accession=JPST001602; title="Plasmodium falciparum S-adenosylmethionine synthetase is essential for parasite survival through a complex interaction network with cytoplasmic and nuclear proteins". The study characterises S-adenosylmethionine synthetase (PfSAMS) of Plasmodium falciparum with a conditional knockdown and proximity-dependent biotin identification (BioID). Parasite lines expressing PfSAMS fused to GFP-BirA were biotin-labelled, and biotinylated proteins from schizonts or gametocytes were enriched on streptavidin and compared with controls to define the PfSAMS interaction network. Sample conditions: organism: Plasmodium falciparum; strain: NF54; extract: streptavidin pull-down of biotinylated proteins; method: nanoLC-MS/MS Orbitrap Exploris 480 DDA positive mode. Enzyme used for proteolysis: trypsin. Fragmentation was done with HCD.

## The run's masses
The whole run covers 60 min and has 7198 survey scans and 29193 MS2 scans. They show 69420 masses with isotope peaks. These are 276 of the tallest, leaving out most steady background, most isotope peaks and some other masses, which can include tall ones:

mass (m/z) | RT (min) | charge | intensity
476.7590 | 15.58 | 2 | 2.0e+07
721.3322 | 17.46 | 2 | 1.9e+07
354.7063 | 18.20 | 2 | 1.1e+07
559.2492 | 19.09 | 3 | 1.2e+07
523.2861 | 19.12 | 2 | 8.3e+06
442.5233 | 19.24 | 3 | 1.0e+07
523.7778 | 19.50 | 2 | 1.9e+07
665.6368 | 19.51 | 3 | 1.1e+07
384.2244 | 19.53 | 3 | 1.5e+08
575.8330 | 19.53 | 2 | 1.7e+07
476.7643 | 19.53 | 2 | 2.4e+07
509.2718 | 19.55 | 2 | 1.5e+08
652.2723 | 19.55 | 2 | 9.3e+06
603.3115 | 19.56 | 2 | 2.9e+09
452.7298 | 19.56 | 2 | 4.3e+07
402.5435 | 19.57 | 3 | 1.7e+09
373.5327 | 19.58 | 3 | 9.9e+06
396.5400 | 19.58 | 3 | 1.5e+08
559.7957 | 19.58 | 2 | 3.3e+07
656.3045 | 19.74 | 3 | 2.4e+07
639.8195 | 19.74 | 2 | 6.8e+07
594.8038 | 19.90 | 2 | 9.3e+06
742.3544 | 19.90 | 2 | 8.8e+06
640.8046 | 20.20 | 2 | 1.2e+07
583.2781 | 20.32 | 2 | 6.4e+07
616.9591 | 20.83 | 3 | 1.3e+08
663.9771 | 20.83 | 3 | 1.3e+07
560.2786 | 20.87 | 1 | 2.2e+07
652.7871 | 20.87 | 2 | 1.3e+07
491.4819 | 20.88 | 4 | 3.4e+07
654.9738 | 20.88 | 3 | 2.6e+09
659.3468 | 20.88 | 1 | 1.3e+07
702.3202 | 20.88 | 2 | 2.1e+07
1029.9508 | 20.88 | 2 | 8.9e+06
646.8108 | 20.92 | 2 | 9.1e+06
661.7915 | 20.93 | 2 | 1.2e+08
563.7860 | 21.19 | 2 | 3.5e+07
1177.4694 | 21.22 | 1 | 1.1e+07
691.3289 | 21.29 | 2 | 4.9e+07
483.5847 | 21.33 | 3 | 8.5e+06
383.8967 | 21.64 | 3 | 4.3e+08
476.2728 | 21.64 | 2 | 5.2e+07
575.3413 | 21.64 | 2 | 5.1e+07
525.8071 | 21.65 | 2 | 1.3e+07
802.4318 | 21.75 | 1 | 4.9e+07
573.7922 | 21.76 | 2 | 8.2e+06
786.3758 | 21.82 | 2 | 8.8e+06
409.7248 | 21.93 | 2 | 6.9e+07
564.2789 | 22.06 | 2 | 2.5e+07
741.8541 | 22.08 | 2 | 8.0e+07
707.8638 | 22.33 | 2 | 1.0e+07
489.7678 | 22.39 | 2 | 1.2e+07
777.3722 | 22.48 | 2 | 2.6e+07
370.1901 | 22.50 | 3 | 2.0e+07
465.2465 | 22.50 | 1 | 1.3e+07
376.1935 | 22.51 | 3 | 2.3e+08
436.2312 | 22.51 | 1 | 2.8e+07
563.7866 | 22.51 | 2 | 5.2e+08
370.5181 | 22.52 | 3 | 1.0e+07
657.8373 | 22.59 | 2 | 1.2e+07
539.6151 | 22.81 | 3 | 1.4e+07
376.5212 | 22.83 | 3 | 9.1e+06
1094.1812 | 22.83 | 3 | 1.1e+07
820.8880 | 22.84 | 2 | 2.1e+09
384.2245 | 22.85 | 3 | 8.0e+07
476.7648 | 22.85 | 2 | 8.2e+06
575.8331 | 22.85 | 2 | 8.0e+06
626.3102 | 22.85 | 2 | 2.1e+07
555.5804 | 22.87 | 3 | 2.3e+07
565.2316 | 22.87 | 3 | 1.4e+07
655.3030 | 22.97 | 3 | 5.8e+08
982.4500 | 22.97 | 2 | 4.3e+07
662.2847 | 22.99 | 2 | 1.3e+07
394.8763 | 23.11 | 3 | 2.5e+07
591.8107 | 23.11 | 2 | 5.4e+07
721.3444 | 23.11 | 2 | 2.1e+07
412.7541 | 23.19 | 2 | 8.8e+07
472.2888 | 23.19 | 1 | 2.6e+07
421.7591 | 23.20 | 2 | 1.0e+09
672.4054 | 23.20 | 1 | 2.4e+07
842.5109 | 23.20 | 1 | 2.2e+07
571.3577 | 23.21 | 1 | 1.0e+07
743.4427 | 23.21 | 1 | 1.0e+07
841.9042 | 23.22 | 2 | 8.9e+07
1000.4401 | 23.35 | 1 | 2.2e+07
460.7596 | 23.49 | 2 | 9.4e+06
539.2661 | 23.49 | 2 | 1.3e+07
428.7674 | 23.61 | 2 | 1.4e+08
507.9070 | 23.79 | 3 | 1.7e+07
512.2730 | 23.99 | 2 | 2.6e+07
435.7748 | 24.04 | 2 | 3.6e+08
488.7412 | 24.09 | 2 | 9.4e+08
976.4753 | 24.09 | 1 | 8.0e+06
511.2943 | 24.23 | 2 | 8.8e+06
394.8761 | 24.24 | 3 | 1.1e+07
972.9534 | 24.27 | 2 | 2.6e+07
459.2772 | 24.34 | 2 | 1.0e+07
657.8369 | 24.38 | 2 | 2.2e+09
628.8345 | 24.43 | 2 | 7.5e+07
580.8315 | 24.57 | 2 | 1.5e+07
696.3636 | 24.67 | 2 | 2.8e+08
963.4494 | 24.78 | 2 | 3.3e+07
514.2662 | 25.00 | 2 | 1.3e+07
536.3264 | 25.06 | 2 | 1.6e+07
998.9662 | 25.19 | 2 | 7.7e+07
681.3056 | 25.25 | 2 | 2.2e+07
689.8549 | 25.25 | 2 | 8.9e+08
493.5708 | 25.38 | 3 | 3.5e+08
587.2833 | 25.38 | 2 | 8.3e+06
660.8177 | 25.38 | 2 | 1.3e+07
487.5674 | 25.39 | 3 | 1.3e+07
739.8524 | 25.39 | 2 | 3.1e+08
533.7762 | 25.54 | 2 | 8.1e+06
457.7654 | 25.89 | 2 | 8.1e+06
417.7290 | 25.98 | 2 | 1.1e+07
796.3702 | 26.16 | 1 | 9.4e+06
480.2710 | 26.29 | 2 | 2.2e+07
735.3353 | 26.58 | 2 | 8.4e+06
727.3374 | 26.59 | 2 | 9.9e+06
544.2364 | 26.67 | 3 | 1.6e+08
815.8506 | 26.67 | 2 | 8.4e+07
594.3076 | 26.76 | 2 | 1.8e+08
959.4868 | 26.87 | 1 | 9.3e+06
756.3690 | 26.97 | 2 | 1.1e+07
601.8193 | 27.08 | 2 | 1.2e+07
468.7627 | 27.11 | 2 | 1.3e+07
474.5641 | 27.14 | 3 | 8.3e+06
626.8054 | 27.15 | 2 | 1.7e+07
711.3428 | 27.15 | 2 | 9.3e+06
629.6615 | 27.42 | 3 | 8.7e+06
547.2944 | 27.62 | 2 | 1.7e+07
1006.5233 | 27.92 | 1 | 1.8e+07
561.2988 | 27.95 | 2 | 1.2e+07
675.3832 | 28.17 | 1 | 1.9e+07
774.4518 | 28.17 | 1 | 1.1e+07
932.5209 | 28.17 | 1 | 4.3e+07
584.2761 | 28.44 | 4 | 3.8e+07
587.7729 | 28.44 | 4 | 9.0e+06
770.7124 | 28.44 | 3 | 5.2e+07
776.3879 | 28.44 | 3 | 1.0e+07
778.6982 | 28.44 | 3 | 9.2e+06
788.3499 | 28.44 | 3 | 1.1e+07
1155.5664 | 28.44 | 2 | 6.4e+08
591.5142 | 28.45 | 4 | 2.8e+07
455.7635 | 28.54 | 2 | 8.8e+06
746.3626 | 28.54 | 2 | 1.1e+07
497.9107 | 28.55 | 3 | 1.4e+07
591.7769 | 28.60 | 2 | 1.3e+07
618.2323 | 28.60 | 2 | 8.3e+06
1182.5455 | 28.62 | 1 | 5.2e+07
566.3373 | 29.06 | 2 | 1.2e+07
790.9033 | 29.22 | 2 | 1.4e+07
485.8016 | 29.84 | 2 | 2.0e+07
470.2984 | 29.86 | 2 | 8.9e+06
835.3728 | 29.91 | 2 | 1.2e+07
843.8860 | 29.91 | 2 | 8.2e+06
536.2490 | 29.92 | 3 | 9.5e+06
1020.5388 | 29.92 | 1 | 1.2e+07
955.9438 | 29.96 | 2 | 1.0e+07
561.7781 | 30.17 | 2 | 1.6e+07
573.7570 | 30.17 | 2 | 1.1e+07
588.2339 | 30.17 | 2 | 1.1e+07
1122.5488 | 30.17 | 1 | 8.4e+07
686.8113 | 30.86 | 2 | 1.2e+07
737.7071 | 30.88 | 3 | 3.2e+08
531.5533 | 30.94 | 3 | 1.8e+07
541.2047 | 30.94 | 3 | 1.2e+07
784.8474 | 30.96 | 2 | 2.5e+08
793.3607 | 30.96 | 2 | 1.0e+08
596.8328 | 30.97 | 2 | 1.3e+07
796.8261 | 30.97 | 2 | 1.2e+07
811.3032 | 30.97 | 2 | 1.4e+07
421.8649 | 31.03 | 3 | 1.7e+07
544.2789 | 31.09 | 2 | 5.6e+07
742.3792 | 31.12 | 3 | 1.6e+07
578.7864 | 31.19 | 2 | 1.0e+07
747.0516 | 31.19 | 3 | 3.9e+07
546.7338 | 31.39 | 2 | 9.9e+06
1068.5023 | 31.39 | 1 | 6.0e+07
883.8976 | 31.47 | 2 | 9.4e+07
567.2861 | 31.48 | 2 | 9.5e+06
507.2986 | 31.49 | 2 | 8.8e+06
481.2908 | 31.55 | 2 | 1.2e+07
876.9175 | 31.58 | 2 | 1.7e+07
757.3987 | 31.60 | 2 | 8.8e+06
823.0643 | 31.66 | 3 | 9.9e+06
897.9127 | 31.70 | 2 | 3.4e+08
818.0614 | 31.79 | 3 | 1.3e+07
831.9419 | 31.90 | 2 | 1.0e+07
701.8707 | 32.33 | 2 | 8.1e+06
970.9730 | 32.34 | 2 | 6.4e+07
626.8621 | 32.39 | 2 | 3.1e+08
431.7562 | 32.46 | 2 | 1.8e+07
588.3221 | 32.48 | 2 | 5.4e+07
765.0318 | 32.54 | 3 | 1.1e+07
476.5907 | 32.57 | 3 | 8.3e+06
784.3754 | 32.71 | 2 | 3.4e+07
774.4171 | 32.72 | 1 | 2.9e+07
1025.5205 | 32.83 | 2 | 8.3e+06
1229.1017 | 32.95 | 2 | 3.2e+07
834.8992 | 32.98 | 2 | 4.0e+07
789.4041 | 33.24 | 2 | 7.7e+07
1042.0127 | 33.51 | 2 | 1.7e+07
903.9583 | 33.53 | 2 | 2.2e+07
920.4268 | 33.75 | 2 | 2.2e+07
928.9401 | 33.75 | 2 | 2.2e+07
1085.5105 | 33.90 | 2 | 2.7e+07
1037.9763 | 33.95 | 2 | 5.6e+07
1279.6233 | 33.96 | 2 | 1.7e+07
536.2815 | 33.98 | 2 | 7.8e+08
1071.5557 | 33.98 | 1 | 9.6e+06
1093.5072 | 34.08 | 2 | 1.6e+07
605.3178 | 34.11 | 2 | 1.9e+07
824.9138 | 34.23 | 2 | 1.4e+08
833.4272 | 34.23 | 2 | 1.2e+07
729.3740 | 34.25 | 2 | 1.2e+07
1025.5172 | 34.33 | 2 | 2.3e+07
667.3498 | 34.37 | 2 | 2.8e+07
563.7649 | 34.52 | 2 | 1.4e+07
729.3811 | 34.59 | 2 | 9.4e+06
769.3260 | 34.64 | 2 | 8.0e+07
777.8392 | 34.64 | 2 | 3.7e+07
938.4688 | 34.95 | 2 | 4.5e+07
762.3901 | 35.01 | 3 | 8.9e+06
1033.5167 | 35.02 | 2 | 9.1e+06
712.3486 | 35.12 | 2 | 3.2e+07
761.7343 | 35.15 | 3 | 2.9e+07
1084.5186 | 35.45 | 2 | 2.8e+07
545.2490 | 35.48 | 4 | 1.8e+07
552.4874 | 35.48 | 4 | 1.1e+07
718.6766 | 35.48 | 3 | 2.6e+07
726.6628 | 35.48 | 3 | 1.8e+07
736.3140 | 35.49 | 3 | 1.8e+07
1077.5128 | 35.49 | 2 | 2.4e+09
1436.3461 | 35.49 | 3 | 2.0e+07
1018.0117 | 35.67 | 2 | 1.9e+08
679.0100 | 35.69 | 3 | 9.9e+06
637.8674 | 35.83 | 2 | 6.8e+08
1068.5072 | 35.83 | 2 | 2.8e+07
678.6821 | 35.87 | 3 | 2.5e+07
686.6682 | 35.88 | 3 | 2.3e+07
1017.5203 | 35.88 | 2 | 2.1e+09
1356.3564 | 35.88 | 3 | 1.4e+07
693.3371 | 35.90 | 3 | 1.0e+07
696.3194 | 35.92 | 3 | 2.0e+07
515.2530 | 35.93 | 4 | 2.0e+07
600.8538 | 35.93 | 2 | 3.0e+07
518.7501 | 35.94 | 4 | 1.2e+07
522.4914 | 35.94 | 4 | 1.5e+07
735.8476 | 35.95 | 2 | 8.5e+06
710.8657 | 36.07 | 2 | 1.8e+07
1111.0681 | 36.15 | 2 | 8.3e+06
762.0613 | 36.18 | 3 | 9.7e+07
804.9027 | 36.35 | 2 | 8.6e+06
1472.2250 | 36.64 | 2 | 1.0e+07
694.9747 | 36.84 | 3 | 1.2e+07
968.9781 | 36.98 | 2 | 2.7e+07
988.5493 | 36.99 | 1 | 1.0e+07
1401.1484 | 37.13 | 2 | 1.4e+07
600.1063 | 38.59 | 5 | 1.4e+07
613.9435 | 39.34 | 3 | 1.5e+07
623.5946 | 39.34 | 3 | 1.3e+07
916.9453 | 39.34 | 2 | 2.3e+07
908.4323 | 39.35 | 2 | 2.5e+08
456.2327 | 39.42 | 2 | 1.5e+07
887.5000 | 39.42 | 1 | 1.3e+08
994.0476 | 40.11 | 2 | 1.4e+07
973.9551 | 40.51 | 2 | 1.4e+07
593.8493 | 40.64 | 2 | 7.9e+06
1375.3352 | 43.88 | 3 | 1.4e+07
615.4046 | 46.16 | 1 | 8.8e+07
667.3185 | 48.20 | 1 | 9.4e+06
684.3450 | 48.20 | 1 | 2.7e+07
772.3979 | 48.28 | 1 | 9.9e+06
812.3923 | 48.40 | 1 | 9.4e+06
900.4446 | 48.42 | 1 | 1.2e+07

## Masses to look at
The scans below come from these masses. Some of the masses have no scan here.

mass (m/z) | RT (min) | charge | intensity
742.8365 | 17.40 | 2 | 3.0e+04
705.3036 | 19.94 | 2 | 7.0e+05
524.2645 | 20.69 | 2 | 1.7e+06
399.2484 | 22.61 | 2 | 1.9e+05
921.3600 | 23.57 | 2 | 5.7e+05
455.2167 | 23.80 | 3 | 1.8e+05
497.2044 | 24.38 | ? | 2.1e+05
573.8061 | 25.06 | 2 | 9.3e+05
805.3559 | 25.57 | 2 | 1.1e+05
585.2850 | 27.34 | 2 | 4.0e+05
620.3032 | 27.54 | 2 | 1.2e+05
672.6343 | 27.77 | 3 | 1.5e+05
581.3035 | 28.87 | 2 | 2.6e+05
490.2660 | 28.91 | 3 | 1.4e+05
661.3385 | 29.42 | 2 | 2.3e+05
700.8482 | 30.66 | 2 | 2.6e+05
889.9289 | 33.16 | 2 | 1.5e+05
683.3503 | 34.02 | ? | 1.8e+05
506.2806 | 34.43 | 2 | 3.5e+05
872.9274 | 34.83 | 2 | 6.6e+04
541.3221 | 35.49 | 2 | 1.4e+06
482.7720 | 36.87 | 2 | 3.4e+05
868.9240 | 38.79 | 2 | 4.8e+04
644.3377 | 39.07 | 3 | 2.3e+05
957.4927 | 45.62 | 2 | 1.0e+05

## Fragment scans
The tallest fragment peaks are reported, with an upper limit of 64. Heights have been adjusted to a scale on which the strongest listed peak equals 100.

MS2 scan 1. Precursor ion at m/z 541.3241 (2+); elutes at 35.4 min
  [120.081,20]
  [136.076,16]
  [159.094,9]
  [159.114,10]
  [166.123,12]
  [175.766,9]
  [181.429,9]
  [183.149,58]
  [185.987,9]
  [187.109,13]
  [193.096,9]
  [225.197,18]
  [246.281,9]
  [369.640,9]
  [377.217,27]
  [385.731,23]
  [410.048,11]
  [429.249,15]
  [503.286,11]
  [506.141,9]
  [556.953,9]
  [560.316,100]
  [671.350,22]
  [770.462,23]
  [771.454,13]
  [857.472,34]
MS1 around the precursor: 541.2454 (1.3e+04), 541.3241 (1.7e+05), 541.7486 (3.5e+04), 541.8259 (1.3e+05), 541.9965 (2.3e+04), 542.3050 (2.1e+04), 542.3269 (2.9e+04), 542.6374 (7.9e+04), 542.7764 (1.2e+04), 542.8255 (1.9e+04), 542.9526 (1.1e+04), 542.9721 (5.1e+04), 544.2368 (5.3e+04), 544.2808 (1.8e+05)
Putative peptide: not identified

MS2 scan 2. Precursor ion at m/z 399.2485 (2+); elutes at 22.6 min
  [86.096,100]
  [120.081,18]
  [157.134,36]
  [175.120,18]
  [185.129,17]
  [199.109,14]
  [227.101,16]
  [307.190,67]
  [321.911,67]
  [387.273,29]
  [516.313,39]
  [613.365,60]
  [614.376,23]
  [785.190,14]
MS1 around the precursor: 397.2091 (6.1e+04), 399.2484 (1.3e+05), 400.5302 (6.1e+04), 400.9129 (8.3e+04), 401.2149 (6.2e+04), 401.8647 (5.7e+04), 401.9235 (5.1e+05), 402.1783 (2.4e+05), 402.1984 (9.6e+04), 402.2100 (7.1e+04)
Putative peptide: IAPEVLR
ID confidence: 75%
Other contenders: other (prob. 25%)
Annotated peaks:
immonium L/I	86.096
a2	157.134
y1	175.120
b2	185.129
y5(2+)	307.190
y3	387.273
y4	516.313
y5	613.365

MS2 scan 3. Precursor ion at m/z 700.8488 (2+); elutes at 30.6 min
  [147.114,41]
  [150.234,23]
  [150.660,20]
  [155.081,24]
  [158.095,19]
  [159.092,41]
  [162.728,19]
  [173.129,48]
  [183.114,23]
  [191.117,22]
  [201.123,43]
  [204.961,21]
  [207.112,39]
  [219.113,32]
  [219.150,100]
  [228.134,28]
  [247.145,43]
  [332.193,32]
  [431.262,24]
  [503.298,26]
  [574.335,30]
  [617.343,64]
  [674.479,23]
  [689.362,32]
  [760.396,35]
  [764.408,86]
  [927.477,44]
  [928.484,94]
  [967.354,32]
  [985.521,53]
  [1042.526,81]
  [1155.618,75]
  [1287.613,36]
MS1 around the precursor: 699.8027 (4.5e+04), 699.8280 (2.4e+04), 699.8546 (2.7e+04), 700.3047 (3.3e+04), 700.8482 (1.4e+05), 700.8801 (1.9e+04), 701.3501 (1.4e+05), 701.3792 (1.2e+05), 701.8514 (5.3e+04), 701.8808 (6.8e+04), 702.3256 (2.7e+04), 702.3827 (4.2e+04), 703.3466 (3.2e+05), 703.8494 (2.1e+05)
Putative peptide: LSSGEYFWVGQK
ID confidence: 99%
Annotated peaks:
y1	147.114
immonium W	159.092
a2	173.129
b2-H2O	183.114
b2	201.123
y3	332.193
y4	431.262
y5	617.343
y6	764.408
y7	927.477
y11	1287.613
Likely also present: FVLGGPAADAGLTGR/2 at m/z 701.38, with b2 247.145, y5 503.298, y6 574.335, y7 689.362, y8 760.396, y10 928.484, y12 1042.526, y13 1155.618

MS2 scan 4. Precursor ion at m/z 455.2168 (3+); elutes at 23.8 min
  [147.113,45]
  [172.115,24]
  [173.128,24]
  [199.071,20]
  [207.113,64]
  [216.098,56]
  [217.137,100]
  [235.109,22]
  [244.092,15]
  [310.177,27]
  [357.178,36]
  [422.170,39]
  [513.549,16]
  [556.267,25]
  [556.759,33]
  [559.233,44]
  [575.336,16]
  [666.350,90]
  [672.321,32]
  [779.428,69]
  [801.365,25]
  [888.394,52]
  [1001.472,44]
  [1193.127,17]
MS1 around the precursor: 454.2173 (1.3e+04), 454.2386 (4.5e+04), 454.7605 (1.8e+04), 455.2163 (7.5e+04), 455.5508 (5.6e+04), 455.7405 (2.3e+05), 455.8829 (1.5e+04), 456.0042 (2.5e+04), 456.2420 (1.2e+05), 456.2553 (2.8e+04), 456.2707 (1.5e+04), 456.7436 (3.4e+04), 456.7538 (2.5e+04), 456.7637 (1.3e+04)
Putative peptide: FSQLSELHC[Carbamidomethyl]DK
ID confidence: 99%
Annotated peaks:
y1	147.113
a2	207.113
int(SQ)	216.098
b2	235.109
y3	422.170
y9-H2O(2+)	556.267
y9-NH3(2+)	556.759
y4	559.233
y5	672.321
y6	801.365
y7	888.394
y8	1001.472

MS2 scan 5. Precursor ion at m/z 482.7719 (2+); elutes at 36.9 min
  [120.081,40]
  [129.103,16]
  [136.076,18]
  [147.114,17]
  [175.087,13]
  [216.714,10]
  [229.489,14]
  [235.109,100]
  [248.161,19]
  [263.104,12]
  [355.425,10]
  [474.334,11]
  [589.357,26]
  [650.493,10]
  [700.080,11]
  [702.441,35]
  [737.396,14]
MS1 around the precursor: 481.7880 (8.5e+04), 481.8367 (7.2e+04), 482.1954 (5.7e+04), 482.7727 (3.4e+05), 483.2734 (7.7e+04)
Putative peptide: DFIDILTK
ID confidence: 99%
Annotated peaks:
immonium F	120.081
y1-H2O	129.103
y1	147.114
a2	235.109
y2	248.161
b2	263.104
y4	474.334
y5	589.357
y6	702.441

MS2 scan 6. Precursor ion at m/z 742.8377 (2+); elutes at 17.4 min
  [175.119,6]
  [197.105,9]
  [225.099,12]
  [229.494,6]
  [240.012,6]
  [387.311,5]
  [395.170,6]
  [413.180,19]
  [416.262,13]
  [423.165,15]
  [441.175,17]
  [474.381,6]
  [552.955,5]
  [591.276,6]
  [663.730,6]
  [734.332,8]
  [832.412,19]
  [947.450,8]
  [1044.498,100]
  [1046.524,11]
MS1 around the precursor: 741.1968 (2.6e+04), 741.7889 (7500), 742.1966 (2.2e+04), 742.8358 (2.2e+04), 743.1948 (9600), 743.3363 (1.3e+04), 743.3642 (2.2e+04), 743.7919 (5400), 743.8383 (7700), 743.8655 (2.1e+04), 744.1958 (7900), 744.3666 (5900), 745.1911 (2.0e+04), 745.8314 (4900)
Putative peptide: SESHPDATEDLQR
ID confidence: 99%
Annotated peaks:
y1	175.119
int(SH-CO)	197.105
int(SH)	225.099
b8(2+)	413.180
y3	416.262
b4-H2O	423.165
b4	441.175
y10(2+)	591.276
parent-NH3(2+)	734.332
y7	832.412
y8	947.450
y9	1044.498

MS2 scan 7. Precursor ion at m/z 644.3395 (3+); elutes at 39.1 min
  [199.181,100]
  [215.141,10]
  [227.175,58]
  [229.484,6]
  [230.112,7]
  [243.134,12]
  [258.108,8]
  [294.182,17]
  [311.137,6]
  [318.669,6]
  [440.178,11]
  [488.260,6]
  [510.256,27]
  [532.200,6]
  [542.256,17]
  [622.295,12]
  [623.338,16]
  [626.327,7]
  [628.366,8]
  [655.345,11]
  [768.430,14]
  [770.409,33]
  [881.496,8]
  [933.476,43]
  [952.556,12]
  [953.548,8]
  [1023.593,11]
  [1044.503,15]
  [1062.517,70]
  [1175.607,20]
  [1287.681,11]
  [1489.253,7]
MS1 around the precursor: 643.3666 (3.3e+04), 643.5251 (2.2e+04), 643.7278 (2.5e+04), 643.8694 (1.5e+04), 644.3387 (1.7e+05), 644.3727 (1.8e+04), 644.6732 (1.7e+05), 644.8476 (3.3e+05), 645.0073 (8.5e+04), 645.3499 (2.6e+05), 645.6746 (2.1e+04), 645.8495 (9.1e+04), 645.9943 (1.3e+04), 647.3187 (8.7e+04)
Putative peptide: QELLC[Carbamidomethyl]TYAALILHEEK
ID confidence: 99%
Annotated peaks:
a2	230.112
b2	258.108
y4	542.256
y5	655.345
y6	768.430
y7	881.496
y8	952.556
y9	1023.593
y11	1287.681

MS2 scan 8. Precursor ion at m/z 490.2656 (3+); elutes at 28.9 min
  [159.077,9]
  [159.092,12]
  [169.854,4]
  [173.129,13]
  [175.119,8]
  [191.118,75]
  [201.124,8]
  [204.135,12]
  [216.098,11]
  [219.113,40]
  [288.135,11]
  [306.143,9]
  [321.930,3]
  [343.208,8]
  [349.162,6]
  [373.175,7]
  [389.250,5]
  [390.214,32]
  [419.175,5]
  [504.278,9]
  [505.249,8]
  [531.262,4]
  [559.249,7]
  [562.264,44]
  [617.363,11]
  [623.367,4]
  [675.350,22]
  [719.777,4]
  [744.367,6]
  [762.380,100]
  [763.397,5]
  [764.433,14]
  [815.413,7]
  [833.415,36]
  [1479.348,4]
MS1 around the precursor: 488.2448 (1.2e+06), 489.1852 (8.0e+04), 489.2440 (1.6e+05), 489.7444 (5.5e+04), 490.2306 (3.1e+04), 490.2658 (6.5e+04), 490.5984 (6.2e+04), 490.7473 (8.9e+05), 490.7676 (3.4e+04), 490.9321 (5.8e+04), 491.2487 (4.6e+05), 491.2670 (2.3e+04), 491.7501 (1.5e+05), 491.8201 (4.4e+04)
Putative peptide: not identified
Seems to contain ions of: FASLGDWGK/2 at m/z 490.75, with y2 204.135, b2 219.113, b3 306.143, y3 390.214, y5 562.264, y6 675.350, y7 762.380, y8 833.415

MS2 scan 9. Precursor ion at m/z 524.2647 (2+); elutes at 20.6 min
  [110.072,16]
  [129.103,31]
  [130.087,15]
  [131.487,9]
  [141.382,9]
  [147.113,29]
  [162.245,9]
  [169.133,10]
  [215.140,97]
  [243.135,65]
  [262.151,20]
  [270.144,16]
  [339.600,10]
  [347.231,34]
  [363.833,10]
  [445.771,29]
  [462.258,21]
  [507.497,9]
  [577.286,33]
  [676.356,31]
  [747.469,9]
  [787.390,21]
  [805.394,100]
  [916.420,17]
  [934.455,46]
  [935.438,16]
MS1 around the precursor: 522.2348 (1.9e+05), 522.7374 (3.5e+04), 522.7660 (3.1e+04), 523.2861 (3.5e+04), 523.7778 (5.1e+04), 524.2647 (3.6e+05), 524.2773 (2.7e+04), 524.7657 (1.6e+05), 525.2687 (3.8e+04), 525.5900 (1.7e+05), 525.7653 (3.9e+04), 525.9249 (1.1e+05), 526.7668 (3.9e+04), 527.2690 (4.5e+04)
Putative peptide: LEEVDDSLK
ID confidence: 99%
Annotated peaks:
y1-H2O	129.103
y1-NH3	130.087
y1	147.113
a2	215.140
b2	243.135
y3	347.231
y4	462.258
y5	577.286
y6	676.356
y7-H2O	787.390
y7	805.394
y8-H2O	916.420

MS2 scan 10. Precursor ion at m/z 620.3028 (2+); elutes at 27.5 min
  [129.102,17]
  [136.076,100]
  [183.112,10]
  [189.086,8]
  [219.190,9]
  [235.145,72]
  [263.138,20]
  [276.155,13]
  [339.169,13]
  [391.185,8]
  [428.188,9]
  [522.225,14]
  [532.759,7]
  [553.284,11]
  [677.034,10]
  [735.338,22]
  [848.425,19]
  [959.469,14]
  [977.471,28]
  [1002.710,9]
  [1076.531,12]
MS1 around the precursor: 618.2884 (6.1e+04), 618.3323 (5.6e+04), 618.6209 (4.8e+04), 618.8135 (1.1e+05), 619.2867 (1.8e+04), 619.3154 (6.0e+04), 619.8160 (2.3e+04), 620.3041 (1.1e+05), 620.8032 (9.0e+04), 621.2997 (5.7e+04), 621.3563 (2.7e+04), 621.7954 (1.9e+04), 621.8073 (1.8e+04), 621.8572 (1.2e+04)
Putative peptide: YVELNVMDEK
ID confidence: 99%
Annotated peaks:
y1-H2O	129.102
immonium Y	136.076
a2	235.145
b2	263.138
y2	276.155
y3	391.185
y4	522.225
y6	735.338
y7	848.425
y8-H2O	959.469
y8	977.471
y9	1076.531

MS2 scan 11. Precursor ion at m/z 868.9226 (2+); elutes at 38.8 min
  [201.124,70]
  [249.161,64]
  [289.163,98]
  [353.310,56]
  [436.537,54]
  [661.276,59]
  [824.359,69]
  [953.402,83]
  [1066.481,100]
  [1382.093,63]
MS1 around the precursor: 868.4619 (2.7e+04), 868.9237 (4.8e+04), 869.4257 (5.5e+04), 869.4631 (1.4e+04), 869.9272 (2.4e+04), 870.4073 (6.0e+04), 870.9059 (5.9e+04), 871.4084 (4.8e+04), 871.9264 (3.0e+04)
Putative peptide: SLIEEVLEYEQDNR
ID confidence: 90%
Annotated peaks:
b2	201.124
y2	289.163
y6	824.359
y7	953.402
y8	1066.481

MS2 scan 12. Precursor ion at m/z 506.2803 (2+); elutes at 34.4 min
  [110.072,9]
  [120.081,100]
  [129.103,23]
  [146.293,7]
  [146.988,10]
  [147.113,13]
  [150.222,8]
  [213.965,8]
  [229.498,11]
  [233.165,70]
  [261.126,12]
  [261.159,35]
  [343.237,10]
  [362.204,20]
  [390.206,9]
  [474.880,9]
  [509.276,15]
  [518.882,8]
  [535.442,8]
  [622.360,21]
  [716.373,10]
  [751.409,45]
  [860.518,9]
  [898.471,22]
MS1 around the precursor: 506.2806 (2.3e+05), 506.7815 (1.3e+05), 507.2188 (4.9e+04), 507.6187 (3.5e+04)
Putative peptide: LFELFTNK
ID confidence: 99%
Annotated peaks:
immonium F	120.081
y1-H2O	129.103
y1	147.113
a2	233.165
b2	261.159
y3	362.204
b3	390.206
y4	509.276
y5	622.360
b6	751.409
y7	898.471

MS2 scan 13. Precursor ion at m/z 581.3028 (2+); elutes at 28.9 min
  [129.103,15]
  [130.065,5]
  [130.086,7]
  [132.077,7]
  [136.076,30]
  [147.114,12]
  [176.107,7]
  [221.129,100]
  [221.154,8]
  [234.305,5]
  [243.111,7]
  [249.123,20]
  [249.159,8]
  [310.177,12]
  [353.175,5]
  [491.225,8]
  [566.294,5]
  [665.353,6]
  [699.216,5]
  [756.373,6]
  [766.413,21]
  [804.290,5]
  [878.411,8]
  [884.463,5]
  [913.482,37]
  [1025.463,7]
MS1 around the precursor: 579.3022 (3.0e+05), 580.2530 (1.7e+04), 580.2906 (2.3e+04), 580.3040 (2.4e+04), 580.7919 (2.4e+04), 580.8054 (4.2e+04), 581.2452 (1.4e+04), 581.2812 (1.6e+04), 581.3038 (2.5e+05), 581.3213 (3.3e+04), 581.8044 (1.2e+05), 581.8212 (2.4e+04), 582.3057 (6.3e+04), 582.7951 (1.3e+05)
Putative peptide: TFFTQNIYK
ID confidence: 99%
Annotated peaks:
y1-H2O	129.103
y1-NH3	130.086
immonium Y	136.076
y1	147.114
a2	221.129
int(QN)	243.111
b2	249.123
y2	310.177
int(FTQN)	491.225
y6	766.413
y7	913.482

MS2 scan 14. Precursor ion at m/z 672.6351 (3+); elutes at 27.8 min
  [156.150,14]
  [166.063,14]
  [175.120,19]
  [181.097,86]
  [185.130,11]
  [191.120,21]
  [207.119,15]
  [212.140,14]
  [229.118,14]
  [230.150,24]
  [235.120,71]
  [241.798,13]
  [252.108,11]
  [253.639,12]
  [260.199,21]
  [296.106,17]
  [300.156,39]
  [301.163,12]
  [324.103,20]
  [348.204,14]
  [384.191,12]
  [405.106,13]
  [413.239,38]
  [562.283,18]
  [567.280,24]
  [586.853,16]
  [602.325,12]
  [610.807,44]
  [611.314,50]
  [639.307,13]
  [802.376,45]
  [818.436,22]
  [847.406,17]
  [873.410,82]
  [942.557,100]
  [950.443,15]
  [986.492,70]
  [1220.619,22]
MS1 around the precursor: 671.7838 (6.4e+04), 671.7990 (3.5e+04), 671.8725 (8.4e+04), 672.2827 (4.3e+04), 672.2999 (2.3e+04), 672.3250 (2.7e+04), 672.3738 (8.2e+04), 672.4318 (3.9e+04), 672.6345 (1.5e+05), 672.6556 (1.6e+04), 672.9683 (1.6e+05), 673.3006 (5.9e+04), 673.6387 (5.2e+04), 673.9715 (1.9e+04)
Putative peptide: YC[Carbamidomethyl]EDLDPHLAYTAYER
ID confidence: 99%
Annotated peaks:
y1	175.120
a2	296.106
b2	324.103
int(PHL)	348.204
int(C[Carbamidomethyl]ED)	405.106
y9(2+)	562.283
y10(2+)	610.807
y10(2+) M+1	611.314
y5	639.307
y6	802.376
y7	873.410
y8	986.492
y10	1220.619

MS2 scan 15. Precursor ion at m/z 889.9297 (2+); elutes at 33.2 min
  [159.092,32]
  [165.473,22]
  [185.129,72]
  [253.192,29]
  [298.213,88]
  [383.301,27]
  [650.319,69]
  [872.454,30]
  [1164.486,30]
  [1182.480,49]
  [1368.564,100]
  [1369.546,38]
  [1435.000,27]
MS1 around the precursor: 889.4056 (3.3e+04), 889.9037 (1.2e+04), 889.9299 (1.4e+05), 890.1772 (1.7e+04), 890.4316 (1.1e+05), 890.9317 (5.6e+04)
Putative peptide: IALIWEQDC[Carbamidomethyl]PDQYK
ID confidence: 90%
Annotated peaks:
immonium W	159.092
b2	185.129
b3	298.213
y5	650.319
y9-H2O	1164.486
y9	1182.480
y10	1368.564

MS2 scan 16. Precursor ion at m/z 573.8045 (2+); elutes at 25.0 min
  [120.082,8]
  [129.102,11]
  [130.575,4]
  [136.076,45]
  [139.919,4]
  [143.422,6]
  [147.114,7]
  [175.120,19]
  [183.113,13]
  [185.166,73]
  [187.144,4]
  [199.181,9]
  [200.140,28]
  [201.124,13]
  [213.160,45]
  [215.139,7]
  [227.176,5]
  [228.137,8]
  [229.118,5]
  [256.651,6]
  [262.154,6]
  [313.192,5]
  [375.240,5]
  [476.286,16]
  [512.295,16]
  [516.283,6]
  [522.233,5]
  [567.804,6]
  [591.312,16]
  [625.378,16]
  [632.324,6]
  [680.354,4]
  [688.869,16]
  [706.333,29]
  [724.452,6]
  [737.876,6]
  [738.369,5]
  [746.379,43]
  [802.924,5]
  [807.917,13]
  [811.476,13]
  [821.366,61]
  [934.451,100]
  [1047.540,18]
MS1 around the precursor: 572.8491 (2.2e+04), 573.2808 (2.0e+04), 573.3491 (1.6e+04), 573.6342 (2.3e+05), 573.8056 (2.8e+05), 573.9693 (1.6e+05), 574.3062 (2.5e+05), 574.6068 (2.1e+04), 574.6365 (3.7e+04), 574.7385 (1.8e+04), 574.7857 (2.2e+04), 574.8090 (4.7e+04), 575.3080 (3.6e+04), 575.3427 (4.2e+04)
Putative peptide: VLLDDDTISR
ID confidence: 99%
Annotated peaks:
y1	175.120
int(IS-H2O)	183.113
a2	185.166
int(TI-CO)	187.144
int(LL-CO)	199.181
int(IS)	201.124
b2	213.160
int(TI)	215.139
int(LL)	227.176
int(LD)	229.118
y2	262.154
y3	375.240
y4	476.286
y5	591.312
y6	706.333
y7	821.366
y8	934.451
y9	1047.540

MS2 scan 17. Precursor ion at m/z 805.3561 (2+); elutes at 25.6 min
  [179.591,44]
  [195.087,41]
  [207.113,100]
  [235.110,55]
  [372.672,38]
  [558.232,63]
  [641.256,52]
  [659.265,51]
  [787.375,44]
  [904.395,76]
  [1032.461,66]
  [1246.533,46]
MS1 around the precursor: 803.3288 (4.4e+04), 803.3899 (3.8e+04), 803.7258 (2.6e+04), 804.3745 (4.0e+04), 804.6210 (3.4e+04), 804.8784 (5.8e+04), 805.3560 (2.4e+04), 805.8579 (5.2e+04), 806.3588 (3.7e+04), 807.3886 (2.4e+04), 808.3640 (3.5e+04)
Putative peptide: SFEDVQDLENEER
ID confidence: 85%
Other contenders: other (prob. 15%)
Annotated peaks:
a2	207.113
b2	235.110
y5-NH3	659.265
y7	904.395
y8	1032.461
y10	1246.533

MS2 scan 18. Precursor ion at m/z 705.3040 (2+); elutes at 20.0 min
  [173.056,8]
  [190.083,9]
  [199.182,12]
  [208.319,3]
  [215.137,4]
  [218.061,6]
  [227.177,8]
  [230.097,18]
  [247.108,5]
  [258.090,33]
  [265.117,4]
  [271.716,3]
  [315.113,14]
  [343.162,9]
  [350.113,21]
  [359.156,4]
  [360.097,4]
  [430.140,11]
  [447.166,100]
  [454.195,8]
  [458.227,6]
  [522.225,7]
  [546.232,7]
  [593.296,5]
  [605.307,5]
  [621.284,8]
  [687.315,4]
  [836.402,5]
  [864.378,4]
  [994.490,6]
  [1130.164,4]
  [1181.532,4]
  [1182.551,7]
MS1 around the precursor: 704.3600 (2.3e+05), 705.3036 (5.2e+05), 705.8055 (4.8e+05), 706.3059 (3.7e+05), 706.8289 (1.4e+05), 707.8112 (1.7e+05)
Putative peptide: no confident match

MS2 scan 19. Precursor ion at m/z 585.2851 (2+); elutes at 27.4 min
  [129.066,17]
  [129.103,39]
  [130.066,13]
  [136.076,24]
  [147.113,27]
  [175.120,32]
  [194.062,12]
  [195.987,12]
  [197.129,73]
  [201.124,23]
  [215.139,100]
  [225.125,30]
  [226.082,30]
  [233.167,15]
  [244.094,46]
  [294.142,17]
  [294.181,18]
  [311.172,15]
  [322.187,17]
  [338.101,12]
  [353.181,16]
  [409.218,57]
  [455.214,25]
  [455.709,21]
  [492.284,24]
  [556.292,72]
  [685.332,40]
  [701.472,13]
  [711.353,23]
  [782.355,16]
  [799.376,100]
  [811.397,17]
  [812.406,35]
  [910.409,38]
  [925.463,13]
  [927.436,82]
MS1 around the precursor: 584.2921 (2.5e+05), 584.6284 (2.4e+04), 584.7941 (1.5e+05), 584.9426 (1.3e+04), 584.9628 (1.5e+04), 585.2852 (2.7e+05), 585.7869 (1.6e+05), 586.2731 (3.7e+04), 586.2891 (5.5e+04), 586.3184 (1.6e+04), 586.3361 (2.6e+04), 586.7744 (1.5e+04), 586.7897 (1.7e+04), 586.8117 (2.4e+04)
Putative peptide: EIQNEFSFR
ID confidence: 99%
Annotated peaks:
y1	175.120
a2	215.139
b2-H2O	225.125
int(NE-H2O)	226.082
int(NE)	244.094
y2	322.187
b3-H2O	353.181
y3	409.218
y7-H2O(2+)	455.214
y7-NH3(2+)	455.709
y4	556.292
y5	685.332
y6-NH3	782.355
y6	799.376
y7-NH3	910.409
y7	927.436

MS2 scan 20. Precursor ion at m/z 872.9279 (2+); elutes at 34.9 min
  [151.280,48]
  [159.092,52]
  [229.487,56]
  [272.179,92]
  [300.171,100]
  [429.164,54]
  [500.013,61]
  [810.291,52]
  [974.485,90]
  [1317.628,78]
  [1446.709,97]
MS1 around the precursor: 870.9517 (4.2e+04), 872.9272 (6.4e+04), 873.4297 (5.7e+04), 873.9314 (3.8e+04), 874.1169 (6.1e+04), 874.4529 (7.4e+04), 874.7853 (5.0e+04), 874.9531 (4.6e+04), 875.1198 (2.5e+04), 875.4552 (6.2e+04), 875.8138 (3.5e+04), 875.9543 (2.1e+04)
Putative peptide: LWENDISTEFTYVK
ID confidence: 60%
Other contenders: other (prob. 40%)
Annotated peaks:
immonium W	159.092
a2	272.179
b2	300.171
y8	974.485

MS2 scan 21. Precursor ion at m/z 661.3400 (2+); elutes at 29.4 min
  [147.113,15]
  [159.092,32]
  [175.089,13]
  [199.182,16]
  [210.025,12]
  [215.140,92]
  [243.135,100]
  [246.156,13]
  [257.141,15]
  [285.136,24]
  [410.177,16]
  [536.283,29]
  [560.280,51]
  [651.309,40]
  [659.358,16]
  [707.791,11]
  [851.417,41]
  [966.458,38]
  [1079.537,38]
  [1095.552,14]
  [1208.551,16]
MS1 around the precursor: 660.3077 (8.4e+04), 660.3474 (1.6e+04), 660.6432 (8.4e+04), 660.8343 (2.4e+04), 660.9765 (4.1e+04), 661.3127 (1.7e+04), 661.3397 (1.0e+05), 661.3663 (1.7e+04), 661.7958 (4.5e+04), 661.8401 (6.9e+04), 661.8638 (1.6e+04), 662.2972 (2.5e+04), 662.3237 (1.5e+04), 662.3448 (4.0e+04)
Putative peptide: IEIDSIDGFQGK
ID confidence: 99%
Annotated peaks:
y1	147.113
a2	215.140
b2	243.135
y5	536.283
y6	651.309
y8	851.417
y9	966.458
y10	1079.537

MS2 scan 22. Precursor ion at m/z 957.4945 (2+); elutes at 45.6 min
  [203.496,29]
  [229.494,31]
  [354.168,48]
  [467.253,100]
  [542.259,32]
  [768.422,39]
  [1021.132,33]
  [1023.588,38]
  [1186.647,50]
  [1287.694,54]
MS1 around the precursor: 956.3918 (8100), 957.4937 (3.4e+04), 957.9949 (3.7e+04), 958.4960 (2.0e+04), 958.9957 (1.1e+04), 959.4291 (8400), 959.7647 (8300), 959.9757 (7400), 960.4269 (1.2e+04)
Against scan 7, this peptide measures about 17.02 Da lighter. Recurring here: scan 7's y4, y6, y9 and y11.
Putative peptide: [Gln->pyro-Glu]-QELLC[Carbamidomethyl]TYAALILHEEK
ID confidence: 90%
Annotated peaks:
b3	354.168
b4	467.253
y4	542.259
y6	768.422
y9	1023.588
y10	1186.647
y11	1287.694

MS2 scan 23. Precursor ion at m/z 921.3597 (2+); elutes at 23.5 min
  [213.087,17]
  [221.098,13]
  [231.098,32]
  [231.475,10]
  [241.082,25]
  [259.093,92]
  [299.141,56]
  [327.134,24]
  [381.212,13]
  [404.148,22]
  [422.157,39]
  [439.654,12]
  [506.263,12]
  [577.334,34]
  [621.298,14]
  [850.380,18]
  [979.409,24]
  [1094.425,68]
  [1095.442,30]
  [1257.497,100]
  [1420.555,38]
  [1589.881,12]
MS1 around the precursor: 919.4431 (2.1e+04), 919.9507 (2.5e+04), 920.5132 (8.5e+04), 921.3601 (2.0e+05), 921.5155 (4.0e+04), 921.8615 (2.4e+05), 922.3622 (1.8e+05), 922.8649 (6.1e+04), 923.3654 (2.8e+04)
Putative peptide: EEYYYDENDDMEVK
ID confidence: 99%
Annotated peaks:
a2	231.098
b2-H2O	241.082
b2	259.093
int(YY-CO)	299.141
int(YY)	327.134
b3-H2O	404.148
b3	422.157
y4	506.263
y5	621.298
y8	979.409
y9	1094.425
y10	1257.497
y11	1420.555

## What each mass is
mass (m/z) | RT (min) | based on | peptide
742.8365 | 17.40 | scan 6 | SESHPDATEDLQR
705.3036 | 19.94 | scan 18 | unknown
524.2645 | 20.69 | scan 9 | LEEVDDSLK
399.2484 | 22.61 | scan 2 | IAPEVLR (uncertain)
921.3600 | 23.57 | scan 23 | EEYYYDENDDMEVK
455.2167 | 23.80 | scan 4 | FSQLSELHC[Carbamidomethyl]DK
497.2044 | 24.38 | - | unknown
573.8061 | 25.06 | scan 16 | VLLDDDTISR
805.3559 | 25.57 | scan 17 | SFEDVQDLENEER
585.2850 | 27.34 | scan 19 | EIQNEFSFR
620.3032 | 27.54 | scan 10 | YVELNVMDEK
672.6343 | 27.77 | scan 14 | YC[Carbamidomethyl]EDLDPHLAYTAYER
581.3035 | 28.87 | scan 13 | TFFTQNIYK
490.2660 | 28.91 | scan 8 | unknown
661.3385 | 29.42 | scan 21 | IEIDSIDGFQGK
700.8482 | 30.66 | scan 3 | LSSGEYFWVGQK
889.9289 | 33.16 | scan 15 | IALIWEQDC[Carbamidomethyl]PDQYK
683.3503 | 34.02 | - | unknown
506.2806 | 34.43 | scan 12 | LFELFTNK
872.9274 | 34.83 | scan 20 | LWENDISTEFTYVK (uncertain)
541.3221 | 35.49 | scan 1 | unknown
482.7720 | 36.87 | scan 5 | DFIDILTK
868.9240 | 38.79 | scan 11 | SLIEEVLEYEQDNR
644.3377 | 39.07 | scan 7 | QELLC[Carbamidomethyl]TYAALILHEEK
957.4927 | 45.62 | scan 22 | [Gln->pyro-Glu]-QELLC[Carbamidomethyl]TYAALILHEEK